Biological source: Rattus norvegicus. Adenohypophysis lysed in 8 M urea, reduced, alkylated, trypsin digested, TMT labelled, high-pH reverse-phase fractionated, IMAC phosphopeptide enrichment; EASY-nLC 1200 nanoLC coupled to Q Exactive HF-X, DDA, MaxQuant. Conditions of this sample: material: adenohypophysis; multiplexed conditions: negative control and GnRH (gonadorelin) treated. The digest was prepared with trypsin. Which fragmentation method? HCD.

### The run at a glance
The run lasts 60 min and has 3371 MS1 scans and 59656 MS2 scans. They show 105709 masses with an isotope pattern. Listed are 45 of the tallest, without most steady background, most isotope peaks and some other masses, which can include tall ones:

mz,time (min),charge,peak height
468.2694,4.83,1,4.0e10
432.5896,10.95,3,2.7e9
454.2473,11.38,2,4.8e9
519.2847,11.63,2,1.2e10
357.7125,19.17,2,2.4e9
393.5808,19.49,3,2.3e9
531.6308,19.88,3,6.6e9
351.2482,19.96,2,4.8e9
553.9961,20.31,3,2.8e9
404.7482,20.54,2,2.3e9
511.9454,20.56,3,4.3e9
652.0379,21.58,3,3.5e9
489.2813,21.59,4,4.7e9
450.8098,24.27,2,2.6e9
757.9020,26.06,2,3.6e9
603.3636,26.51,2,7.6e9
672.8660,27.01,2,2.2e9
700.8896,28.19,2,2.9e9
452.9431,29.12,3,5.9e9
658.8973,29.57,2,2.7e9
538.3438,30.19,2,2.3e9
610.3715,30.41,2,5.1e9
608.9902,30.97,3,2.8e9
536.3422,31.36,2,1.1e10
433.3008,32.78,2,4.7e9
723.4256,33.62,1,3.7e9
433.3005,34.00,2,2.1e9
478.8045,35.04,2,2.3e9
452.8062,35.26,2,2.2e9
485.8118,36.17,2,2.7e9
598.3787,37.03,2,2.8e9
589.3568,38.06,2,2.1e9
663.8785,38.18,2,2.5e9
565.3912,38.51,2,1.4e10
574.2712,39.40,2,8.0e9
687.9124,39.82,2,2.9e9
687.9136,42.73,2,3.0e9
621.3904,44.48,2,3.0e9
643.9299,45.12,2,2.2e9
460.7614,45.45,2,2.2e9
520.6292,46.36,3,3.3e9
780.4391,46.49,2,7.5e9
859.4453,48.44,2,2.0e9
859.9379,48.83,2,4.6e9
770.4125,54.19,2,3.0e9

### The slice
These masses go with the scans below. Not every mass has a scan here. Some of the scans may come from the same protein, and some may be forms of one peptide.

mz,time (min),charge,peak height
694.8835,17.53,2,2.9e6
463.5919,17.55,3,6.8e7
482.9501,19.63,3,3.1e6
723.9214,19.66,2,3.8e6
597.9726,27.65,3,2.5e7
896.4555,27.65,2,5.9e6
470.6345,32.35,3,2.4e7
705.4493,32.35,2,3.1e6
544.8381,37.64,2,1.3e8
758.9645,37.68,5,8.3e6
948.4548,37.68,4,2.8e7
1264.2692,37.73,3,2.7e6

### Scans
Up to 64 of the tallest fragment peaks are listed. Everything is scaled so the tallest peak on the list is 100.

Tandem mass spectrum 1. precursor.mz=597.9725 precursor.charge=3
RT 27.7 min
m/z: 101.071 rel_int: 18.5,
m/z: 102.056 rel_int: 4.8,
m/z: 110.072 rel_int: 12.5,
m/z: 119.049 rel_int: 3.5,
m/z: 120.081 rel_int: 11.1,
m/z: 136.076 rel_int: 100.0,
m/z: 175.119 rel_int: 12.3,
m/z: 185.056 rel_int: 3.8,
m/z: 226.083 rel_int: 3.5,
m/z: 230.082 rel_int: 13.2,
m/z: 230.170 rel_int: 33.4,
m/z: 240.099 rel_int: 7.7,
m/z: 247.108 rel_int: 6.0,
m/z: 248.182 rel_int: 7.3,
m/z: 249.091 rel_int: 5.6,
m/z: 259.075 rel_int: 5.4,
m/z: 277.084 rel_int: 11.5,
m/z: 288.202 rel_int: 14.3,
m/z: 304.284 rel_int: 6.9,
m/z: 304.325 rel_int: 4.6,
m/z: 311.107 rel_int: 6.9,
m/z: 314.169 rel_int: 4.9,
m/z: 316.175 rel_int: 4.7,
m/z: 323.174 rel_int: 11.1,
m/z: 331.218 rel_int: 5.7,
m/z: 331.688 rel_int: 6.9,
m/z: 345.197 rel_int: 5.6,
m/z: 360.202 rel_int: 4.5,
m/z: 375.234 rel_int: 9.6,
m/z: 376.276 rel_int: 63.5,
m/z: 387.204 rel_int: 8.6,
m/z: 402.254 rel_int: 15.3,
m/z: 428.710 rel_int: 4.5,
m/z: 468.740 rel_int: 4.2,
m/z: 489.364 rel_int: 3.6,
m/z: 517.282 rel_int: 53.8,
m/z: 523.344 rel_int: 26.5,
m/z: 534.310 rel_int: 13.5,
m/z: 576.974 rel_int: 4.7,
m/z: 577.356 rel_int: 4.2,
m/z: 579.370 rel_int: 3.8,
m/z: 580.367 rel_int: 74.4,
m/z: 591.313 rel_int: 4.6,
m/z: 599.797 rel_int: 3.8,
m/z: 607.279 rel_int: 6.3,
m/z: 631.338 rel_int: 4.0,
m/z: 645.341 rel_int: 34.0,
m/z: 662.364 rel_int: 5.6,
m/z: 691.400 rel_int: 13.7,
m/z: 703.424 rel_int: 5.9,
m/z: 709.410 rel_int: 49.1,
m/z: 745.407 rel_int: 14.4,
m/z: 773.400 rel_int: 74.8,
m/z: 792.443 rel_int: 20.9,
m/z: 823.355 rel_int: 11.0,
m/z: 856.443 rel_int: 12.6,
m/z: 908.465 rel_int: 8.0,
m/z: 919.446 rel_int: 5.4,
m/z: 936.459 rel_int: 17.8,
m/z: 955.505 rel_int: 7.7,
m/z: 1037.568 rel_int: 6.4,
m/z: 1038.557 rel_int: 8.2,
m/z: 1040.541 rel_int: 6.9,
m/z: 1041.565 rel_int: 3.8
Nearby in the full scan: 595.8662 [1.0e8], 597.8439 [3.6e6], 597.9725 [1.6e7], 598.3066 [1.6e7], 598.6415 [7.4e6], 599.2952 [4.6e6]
Proposed sequence: (+229.16)-TADQQYM(+15.99)EGFK(+229.16) (confident, 99%)
Peaks accounted for: 101.07 Q immonium | 102.06 E immonium | 120.08 F immonium | 136.08 Y immonium | 230.17 tag ion | 249.09 int M(+15.99)E-CO | 259.08 int M(+15.99)E-H2O | 277.08 int M(+15.99)E | 311.11 int YM(+15.99) | 331.22 b1 | 376.28 y1 | 402.25 b2 | 517.28 b3 | 523.34 y2 | 580.37 y3 | 645.34 b4 | 691.40 y4-H2O | 709.41 y4 | 745.41 a5 | 773.40 b5 | 792.44 y5-CH4SO | 856.44 y5 | 908.47 a6 | 936.46 b6 | 955.51 y6-CH4SO

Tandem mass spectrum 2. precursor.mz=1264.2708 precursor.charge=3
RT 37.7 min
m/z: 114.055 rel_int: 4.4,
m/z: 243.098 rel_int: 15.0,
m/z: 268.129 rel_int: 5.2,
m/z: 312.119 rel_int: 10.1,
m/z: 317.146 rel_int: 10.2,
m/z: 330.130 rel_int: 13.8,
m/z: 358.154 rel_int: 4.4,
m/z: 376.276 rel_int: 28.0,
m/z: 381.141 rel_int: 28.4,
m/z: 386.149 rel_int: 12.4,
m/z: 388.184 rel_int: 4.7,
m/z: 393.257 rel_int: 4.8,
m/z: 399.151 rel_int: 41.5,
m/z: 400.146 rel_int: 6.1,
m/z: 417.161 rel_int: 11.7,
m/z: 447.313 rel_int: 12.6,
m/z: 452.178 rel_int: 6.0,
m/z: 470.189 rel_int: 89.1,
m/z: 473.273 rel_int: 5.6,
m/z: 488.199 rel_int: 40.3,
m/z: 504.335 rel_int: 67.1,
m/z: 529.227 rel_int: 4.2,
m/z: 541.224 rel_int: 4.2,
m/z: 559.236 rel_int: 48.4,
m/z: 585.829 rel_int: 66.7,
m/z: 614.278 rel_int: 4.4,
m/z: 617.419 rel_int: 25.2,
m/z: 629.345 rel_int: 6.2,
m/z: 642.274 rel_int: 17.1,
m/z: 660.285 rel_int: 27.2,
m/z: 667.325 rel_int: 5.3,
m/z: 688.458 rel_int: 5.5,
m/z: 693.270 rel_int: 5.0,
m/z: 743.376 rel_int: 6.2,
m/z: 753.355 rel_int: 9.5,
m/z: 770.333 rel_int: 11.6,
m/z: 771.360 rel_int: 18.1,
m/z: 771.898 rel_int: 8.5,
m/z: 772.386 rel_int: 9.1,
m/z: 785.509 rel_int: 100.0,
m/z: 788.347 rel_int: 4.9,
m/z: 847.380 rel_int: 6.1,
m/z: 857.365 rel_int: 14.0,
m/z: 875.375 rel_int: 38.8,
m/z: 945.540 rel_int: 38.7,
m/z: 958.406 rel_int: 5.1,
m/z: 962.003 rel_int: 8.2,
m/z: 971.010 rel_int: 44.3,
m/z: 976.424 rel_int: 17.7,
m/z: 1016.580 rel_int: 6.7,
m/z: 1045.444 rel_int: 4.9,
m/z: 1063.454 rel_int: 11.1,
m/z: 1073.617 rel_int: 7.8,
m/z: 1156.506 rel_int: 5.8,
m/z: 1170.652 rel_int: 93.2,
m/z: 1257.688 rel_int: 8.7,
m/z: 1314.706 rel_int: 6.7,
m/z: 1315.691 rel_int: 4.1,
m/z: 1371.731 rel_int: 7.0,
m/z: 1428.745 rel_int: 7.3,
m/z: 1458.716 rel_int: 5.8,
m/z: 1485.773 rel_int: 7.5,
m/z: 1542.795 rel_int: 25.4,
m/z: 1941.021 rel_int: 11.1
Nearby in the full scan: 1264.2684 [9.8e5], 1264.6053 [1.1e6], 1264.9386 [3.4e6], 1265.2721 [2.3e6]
Proposed sequence: (+42.01)-AESSAATQSPSVSSSSSGAEPSTLGGGGGSPGAC(+57.02)PALGAK(+229.16) (confident, 99%)
Peaks accounted for: 114.06 b1 | 243.10 b2 | 312.12 b3-H2O | 317.15 int TQS | 330.13 b3 | 376.28 y1 | 386.15 int PGAC(+57.02) | 388.18 int ATQS | 393.26 y6++ | 399.15 b4-H2O | 417.16 b4 | 447.31 y2 | 470.19 b5-H2O | 473.27 y7++ | 488.20 b5 | 504.34 y3 | 541.22 b6-H2O | 559.24 b6 | 585.83 y10++ | 617.42 y4 | 629.35 y11++ | 642.27 b7-H2O | 660.29 b7 | 688.46 y5 | 770.33 b8-H2O | 771.90 y16++ | 785.51 y6 | 788.35 b8 | 847.38 a9 | 857.37 b9-H2O | 875.38 b9 | 945.54 y7 | 962.00 y20-H2O++ | 971.01 y20++ | 1016.58 y8 | 1170.65 y10 | 1257.69 y11 | 1314.71 y12 | 1371.73 y13 | 1428.75 y14 | 1458.72 y31++ | 1485.77 y15 | 1542.80 y16 | 1941.02 y20

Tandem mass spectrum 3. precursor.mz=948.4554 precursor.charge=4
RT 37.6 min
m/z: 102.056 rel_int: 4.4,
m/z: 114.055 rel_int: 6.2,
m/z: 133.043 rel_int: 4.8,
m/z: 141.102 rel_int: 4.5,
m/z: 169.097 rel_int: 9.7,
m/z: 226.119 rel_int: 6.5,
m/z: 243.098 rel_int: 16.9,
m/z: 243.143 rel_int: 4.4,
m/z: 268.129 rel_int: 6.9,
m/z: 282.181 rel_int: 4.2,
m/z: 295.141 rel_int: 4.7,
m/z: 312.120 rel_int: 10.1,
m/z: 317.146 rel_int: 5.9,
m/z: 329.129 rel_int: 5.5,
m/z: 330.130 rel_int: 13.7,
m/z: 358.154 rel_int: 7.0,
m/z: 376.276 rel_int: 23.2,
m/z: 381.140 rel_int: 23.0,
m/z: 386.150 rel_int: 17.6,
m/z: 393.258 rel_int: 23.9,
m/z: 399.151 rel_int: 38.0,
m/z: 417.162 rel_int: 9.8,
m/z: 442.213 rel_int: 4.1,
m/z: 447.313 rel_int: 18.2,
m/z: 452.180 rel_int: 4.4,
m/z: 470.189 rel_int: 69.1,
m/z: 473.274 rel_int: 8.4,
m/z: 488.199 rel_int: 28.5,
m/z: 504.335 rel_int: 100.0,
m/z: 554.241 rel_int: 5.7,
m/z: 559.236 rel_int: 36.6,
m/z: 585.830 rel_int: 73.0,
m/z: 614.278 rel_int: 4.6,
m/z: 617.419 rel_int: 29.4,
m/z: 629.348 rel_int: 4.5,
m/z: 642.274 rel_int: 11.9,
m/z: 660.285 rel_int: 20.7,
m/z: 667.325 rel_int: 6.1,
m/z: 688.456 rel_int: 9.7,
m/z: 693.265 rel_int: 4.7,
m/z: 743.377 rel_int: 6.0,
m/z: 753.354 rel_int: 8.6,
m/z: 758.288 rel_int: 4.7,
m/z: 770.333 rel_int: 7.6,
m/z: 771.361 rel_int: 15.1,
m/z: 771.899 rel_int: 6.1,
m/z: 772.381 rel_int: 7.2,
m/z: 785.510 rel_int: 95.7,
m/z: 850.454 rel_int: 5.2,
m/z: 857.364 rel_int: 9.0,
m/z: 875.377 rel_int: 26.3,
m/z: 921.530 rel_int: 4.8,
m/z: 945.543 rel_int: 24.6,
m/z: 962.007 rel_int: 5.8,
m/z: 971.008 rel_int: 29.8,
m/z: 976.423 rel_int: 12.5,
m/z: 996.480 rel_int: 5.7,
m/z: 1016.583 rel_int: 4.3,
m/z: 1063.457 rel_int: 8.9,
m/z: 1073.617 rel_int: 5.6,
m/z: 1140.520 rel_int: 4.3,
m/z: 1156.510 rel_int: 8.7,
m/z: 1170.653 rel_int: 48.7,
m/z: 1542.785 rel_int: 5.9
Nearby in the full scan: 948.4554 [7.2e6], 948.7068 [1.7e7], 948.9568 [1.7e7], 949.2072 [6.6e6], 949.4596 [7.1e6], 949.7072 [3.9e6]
The same neutral mass as scan 2, at another charge and at about the same time. Shared peaks include scan 2's y7++, y8, y10, y10++, y11++, y16, y16++ and y20++.
Proposed sequence: (+42.01)-AESSAATQSPSVSSSSSGAEPSTLGGGGGSPGAC(+57.02)PALGAK(+229.16) (confident, 99%)
Peaks accounted for: 102.06 E immonium | 114.06 b1 | 133.04 C(cam) immonium | 141.10 int PA-CO | 169.10 int PA | 226.12 int PGA | 243.10 b2 | 282.18 int PAL | 312.12 b3-H2O | 317.15 int TQS | 329.13 int AC(+57.02)P | 330.13 b3 | 376.28 y1 | 386.15 int PGAC(+57.02) | 393.26 y6++ | 399.15 b4-H2O | 417.16 b4 | 442.21 int C(+57.02)PAL | 447.31 y2 | 470.19 b5-H2O | 473.27 y7++ | 488.20 b5 | 504.34 y3 | 554.24 int PGAC(+57.02)PA | 559.24 b6 | 585.83 y10++ | 617.42 y4 | 629.35 y11++ | 642.27 b7-H2O | 660.29 b7 | 688.46 y5 | 770.33 b8-H2O | 771.90 y16++ | 785.51 y6 | 857.36 b9-H2O | 875.38 b9 | 945.54 y7 | 962.01 y20-H2O++ | 971.01 y20++ | 1016.58 y8 | 1140.52 b12-H2O | 1170.65 y10 | 1542.79 y16

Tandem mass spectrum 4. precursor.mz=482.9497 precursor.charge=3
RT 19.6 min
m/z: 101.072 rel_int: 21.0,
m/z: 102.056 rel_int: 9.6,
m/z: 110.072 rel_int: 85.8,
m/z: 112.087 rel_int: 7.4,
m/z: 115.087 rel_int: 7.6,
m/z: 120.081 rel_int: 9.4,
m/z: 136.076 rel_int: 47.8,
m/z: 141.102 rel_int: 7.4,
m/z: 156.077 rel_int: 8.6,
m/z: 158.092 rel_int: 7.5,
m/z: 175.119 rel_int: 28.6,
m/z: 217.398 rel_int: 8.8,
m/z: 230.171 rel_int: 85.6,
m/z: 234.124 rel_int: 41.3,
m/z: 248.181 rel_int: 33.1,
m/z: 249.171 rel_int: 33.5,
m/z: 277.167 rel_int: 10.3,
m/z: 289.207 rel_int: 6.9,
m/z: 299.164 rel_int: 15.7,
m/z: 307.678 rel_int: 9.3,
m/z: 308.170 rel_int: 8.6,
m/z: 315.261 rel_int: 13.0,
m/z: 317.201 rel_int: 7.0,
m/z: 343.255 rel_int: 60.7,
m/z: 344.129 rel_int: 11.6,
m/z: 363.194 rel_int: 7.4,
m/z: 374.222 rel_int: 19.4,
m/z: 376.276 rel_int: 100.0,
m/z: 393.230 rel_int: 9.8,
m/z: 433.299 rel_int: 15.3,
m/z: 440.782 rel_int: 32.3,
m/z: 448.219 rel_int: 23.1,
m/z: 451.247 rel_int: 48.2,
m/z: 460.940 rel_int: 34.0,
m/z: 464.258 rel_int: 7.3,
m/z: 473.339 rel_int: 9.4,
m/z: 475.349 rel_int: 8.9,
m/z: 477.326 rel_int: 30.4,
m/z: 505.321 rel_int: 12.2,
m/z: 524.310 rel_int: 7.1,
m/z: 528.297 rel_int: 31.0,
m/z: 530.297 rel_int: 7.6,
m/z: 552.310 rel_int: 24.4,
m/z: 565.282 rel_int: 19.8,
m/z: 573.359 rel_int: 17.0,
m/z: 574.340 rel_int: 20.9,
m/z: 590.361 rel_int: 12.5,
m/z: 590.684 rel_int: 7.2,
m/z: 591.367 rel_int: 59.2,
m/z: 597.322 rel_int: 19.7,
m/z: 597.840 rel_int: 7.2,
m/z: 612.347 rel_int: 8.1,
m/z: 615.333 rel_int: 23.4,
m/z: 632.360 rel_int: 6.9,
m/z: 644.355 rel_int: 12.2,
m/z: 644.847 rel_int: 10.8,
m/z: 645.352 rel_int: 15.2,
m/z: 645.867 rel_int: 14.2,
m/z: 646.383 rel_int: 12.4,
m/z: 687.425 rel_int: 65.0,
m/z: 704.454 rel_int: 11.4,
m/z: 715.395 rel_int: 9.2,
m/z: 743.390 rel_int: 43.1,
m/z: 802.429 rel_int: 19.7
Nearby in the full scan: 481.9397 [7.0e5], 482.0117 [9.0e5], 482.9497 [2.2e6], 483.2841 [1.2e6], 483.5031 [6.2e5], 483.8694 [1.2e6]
Proposed sequence: (+229.16)-SGPGSQLNTK(+229.16) (confident, 99%)
Peaks accounted for: 101.07 Q immonium | 230.17 tag ion | 289.21 a1 | 317.20 b1 | 374.22 b2 | 376.28 y1 | 477.33 y2 | 528.30 b4 | 573.36 y3-H2O | 574.34 y3-NH3 | 591.37 y3 | 597.32 b5-H2O | 615.33 b5 | 687.43 y4-NH3 | 704.45 y4 | 715.40 a6 | 743.39 b6

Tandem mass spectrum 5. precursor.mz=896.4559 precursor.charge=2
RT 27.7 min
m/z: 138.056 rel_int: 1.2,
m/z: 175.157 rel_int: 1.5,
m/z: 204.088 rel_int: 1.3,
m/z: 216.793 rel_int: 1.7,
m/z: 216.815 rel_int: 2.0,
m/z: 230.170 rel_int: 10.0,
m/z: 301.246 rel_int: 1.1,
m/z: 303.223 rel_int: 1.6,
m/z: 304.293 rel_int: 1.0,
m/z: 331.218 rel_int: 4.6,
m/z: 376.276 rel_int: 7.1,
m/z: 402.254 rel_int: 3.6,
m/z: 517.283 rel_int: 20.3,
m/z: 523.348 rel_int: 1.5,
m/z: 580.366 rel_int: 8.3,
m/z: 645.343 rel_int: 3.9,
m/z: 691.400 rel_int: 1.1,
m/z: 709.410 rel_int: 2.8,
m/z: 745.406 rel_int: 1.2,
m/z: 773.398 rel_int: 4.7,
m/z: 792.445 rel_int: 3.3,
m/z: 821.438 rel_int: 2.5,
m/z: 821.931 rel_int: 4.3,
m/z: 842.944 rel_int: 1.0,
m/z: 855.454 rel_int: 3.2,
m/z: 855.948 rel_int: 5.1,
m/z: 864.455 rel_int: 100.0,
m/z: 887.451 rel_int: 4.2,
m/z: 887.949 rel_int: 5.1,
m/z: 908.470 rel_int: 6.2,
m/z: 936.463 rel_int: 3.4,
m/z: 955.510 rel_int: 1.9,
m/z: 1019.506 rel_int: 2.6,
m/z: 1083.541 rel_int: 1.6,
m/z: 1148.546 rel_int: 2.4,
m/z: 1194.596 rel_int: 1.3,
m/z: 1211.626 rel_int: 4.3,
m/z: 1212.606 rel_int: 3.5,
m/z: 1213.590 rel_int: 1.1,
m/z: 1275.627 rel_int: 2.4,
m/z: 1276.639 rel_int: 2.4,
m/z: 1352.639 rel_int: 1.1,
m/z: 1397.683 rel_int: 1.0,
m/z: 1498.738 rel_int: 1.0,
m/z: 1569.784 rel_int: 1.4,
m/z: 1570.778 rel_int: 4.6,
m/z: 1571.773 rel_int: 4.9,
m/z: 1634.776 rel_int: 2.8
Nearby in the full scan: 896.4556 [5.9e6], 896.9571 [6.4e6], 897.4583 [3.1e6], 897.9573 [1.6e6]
Same neutral mass as scan 1, in a different charge state and at about the same time. The peaks in common include that scan's b3, b4, b5, b6, y1, y2, y3 and y4.
Proposed sequence: (+229.16)-TADQQYM(+15.99)EGFK(+229.16) (confident, 99%)
Peaks accounted for: 230.17 tag ion | 303.22 a1 | 331.22 b1 | 376.28 y1 | 402.25 b2 | 517.28 b3 | 523.35 y2 | 580.37 y3 | 645.34 b4 | 691.40 y4-H2O | 709.41 y4 | 745.41 a5 | 773.40 b5 | 792.45 y5-CH4SO | 864.46 precursor-CH4SO++ | 887.45 precursor-H2O++ | 887.95 precursor-H2O++ 13C | 908.47 a6 | 936.46 b6 | 955.51 y6-CH4SO | 1019.51 y6 | 1148.55 b8-CH4SO | 1211.63 y8-CH4SO | 1275.63 y8 | 1276.64 y8 13C | 1352.64 b10-CH4SO | 1397.68 y10-CH4SO

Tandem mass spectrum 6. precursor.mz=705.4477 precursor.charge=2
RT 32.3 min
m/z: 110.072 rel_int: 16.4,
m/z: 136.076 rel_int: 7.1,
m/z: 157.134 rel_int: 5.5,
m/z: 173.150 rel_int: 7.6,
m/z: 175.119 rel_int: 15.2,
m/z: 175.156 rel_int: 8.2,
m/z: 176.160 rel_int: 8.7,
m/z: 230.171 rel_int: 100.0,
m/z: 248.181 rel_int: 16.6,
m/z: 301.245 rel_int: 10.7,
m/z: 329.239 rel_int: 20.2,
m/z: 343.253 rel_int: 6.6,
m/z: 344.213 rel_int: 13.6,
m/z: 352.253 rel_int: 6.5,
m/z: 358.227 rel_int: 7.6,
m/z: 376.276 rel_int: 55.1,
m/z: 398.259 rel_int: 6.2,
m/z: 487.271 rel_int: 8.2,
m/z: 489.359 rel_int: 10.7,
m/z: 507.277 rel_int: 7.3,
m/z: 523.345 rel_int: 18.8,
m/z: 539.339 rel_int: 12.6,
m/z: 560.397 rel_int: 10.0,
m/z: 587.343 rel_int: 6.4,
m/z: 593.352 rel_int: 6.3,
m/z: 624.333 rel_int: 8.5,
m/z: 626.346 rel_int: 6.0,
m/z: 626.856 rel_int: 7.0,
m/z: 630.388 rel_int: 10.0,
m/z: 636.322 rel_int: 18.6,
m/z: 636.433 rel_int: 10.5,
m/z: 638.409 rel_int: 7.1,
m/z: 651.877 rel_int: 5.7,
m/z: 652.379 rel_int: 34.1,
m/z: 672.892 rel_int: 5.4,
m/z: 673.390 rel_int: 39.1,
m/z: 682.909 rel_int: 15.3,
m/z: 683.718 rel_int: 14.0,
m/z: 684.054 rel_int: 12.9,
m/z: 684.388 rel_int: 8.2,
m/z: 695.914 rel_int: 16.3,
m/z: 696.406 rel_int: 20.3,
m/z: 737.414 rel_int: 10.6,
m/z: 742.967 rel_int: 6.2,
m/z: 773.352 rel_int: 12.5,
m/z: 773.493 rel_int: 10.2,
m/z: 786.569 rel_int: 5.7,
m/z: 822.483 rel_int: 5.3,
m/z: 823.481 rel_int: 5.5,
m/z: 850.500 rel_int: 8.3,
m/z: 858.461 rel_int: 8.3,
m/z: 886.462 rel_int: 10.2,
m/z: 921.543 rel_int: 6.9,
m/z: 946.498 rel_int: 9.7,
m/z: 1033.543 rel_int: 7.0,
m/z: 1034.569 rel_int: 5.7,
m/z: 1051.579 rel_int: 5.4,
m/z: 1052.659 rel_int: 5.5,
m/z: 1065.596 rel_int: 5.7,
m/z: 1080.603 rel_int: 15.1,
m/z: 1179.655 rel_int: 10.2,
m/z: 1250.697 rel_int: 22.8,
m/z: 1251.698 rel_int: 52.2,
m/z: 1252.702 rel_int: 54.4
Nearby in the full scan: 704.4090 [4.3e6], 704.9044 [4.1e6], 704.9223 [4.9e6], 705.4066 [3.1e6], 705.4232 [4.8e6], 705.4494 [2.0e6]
Proposed sequence: (+229.16)-QEHLLALK(+229.16) (confident, 99%)
Peaks accounted for: 110.07 H immonium | 230.17 tag ion | 358.23 b1 | 376.28 y1 | 487.27 b2 | 489.36 y2 | 560.40 y3 | 624.33 b3 | 737.41 b4 | 786.57 y5 | 850.50 b5 | 921.54 b6 | 1052.66 y7

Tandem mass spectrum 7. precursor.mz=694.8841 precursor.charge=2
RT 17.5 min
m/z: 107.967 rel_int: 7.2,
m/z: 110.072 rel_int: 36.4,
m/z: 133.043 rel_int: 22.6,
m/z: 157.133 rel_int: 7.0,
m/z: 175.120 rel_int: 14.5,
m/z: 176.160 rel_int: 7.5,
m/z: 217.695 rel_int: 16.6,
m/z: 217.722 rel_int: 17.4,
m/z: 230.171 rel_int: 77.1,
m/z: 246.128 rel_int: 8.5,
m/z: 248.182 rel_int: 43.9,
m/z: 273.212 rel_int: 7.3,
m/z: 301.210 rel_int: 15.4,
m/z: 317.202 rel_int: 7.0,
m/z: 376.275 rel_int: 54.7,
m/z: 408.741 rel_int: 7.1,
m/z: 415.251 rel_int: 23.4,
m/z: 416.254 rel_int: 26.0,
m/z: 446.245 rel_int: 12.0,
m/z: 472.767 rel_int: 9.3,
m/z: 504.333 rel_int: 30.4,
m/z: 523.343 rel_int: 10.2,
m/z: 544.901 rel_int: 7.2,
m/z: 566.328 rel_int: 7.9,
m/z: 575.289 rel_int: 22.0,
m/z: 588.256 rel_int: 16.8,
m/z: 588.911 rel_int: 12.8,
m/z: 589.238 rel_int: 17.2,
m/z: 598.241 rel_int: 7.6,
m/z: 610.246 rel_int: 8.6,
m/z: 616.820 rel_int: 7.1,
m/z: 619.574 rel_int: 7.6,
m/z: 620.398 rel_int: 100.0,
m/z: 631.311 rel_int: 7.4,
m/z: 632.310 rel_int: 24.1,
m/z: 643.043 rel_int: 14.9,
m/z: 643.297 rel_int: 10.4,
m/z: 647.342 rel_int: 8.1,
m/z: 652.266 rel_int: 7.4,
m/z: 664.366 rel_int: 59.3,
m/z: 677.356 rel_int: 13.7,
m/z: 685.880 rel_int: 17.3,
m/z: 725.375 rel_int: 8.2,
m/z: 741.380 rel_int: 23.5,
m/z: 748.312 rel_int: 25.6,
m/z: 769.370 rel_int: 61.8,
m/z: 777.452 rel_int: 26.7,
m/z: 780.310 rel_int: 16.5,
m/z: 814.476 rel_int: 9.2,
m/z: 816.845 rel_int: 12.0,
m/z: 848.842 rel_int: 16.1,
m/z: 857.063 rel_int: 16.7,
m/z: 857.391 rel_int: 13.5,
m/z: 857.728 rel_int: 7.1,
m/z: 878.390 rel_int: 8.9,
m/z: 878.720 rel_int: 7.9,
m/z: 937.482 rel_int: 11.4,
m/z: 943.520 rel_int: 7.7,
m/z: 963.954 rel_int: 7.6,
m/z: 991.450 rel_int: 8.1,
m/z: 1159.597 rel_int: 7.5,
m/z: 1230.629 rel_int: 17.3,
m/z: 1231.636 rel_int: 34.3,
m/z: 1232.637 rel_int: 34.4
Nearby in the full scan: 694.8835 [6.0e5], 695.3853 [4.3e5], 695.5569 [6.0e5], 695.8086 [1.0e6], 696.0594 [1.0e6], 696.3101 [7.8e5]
Proposed sequence: (+229.16)-SEEGHPFK(+229.16) (fairly confident, 95%)
Peaks accounted for: 110.07 H immonium | 230.17 tag ion | 317.20 b1 | 376.28 y1 | 446.25 b2 | 523.34 y2 | 575.29 b3 | 620.40 y3 | 632.31 b4 | 685.88 precursor-H2O++ | 769.37 b5 | 814.48 y5 | 943.52 y6

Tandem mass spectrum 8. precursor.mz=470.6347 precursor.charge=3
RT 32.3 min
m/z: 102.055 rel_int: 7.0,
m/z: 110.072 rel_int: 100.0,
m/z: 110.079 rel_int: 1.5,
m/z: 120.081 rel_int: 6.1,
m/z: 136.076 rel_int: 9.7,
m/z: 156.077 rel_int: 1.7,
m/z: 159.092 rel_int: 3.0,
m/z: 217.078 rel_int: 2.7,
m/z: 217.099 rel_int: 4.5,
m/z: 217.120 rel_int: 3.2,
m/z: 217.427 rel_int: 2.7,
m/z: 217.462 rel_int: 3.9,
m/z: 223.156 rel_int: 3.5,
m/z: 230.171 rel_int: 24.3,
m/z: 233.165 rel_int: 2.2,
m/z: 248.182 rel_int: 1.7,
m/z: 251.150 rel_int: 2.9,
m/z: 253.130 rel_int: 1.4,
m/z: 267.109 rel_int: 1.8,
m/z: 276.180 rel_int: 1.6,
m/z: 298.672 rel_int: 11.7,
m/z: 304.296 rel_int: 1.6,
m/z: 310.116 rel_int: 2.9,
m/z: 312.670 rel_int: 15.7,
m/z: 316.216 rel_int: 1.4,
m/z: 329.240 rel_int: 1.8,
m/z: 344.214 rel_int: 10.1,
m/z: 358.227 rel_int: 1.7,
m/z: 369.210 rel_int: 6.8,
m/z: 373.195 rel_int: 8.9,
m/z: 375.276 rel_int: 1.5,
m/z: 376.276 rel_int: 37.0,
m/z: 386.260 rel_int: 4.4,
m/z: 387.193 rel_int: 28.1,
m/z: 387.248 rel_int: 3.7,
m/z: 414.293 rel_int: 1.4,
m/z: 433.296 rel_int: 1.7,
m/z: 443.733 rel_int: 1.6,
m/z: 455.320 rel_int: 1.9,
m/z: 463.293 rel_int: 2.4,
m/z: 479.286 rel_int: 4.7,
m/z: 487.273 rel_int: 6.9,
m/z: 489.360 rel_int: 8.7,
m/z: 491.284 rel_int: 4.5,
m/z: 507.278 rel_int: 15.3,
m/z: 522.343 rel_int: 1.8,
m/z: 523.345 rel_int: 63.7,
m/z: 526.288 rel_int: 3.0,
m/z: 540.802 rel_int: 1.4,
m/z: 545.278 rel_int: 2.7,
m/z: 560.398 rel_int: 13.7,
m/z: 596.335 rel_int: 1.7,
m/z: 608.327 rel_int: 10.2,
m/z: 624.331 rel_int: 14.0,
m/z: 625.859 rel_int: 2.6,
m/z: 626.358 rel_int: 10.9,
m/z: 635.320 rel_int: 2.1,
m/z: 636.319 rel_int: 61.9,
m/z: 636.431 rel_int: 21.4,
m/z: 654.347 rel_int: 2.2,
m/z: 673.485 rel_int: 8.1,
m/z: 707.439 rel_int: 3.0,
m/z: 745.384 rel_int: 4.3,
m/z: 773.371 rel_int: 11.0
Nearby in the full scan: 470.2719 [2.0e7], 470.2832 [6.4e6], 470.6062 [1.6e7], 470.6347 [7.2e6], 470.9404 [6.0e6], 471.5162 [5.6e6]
The same neutral mass as scan 6, in a different charge state and at about the same time. Recurring here: scan 6's b1, b2, b3, y1, y2 and y3.
Proposed sequence: (+229.16)-QEHLLALK(+229.16) (confident, 99%)
Peaks accounted for: 102.06 E immonium | 110.07 H immonium | 230.17 tag ion | 312.67 b3++ | 358.23 b1 | 369.21 b4++ | 376.28 y1 | 487.27 b2 | 489.36 y2 | 560.40 y3 | 596.34 a3 | 624.33 b3 | 673.49 y4

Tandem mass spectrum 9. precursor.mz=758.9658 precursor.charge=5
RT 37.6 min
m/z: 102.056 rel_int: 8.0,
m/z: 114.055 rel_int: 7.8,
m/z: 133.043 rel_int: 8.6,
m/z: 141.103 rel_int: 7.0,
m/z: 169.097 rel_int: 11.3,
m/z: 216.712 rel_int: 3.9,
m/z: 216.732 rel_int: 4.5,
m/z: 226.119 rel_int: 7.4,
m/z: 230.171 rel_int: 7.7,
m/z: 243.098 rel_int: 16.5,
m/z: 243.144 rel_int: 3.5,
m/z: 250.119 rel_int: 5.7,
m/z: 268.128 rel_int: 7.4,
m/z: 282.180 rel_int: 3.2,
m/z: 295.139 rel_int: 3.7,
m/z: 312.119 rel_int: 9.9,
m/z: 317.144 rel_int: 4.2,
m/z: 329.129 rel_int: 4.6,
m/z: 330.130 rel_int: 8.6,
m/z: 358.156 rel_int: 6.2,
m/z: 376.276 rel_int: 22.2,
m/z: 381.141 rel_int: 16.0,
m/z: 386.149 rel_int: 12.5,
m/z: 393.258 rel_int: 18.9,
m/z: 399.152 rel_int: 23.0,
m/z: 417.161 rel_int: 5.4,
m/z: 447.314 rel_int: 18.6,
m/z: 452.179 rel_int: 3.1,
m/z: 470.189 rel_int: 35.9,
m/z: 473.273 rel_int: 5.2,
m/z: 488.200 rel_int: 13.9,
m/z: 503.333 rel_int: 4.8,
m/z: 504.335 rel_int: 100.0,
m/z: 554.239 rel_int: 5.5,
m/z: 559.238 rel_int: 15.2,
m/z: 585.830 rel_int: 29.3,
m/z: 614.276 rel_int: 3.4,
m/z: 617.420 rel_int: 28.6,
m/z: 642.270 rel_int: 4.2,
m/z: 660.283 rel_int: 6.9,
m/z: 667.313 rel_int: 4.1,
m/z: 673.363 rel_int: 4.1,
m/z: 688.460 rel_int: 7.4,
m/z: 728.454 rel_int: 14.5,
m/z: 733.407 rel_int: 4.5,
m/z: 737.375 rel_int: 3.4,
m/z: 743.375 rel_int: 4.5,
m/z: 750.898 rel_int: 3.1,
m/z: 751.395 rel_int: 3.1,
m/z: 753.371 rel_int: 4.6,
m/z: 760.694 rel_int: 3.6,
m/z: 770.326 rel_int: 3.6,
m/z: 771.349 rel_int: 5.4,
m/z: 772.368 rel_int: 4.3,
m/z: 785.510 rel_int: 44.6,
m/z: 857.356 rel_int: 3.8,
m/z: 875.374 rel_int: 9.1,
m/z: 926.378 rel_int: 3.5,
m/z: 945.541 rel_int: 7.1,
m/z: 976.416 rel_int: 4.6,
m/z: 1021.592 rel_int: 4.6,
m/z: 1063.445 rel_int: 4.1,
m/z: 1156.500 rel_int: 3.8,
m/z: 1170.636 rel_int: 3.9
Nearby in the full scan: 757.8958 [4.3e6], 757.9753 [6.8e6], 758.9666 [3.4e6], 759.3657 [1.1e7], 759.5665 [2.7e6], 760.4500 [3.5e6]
The same neutral mass as scan 3, at another charge and at about the same time. Shared peaks include that scan's y3, y4, y5, y6, y6++, y7, y7++ and y10++.
Proposed sequence: (+42.01)-AESSAATQSPSVSSSSSGAEPSTLGGGGGSPGAC(+57.02)PALGAK(+229.16) (fairly confident, 90%)
Peaks accounted for: 102.06 E immonium | 114.06 b1 | 133.04 C(cam) immonium | 141.10 int PA-CO | 169.10 int PA | 226.12 int PGA | 230.17 tag ion | 243.10 b2 | 282.18 int PAL | 312.12 b3-H2O | 317.14 int TQS | 329.13 int AC(+57.02)P | 330.13 b3 | 376.28 y1 | 386.15 int PGAC(+57.02) | 393.26 y6++ | 399.15 b4-H2O | 417.16 b4 | 447.31 y2 | 470.19 b5-H2O | 473.27 y7++ | 488.20 b5 | 504.34 y3 | 554.24 int PGAC(+57.02)PA | 559.24 b6 | 585.83 y10++ | 617.42 y4 | 642.27 b7-H2O | 660.28 b7 | 688.46 y5 | 770.33 b8-H2O | 785.51 y6 | 875.37 b9 | 945.54 y7

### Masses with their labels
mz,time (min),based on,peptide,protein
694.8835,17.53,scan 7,(+229.16)-SEEGHPFK(+229.16),Rtn3
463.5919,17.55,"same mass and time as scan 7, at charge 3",(+229.16)-SEEGHPFK(+229.16),Rtn3
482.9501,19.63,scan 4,(+229.16)-SGPGSQLNTK(+229.16),Itsn1
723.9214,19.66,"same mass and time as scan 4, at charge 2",(+229.16)-SGPGSQLNTK(+229.16),Itsn1
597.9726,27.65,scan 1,(+229.16)-TADQQYM(+15.99)EGFK(+229.16),Cdc37
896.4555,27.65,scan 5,(+229.16)-TADQQYM(+15.99)EGFK(+229.16),Cdc37
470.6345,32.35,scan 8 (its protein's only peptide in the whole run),(+229.16)-QEHLLALK(+229.16),Trappc13 (rests on one peptide)
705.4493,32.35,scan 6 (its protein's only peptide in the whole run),(+229.16)-QEHLLALK(+229.16),Trappc13 (rests on one peptide)
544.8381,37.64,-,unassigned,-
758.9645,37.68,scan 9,(+42.01)-AESSAATQSPSVSSSSSGAEPSTLGGGGGSPGAC(+57.02)PALGAK(+229.16),Rtn3
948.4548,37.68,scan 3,(+42.01)-AESSAATQSPSVSSSSSGAEPSTLGGGGGSPGAC(+57.02)PALGAK(+229.16),Rtn3
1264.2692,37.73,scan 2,(+42.01)-AESSAATQSPSVSSSSSGAEPSTLGGGGGSPGAC(+57.02)PALGAK(+229.16),Rtn3

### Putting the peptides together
- Scans 2, 3, 7 and 9: 2 peptides of Reticulon-3 (Rtn3, Q6RJR6). These scans cover residues 2-41 and 814-821 of its 940 residues.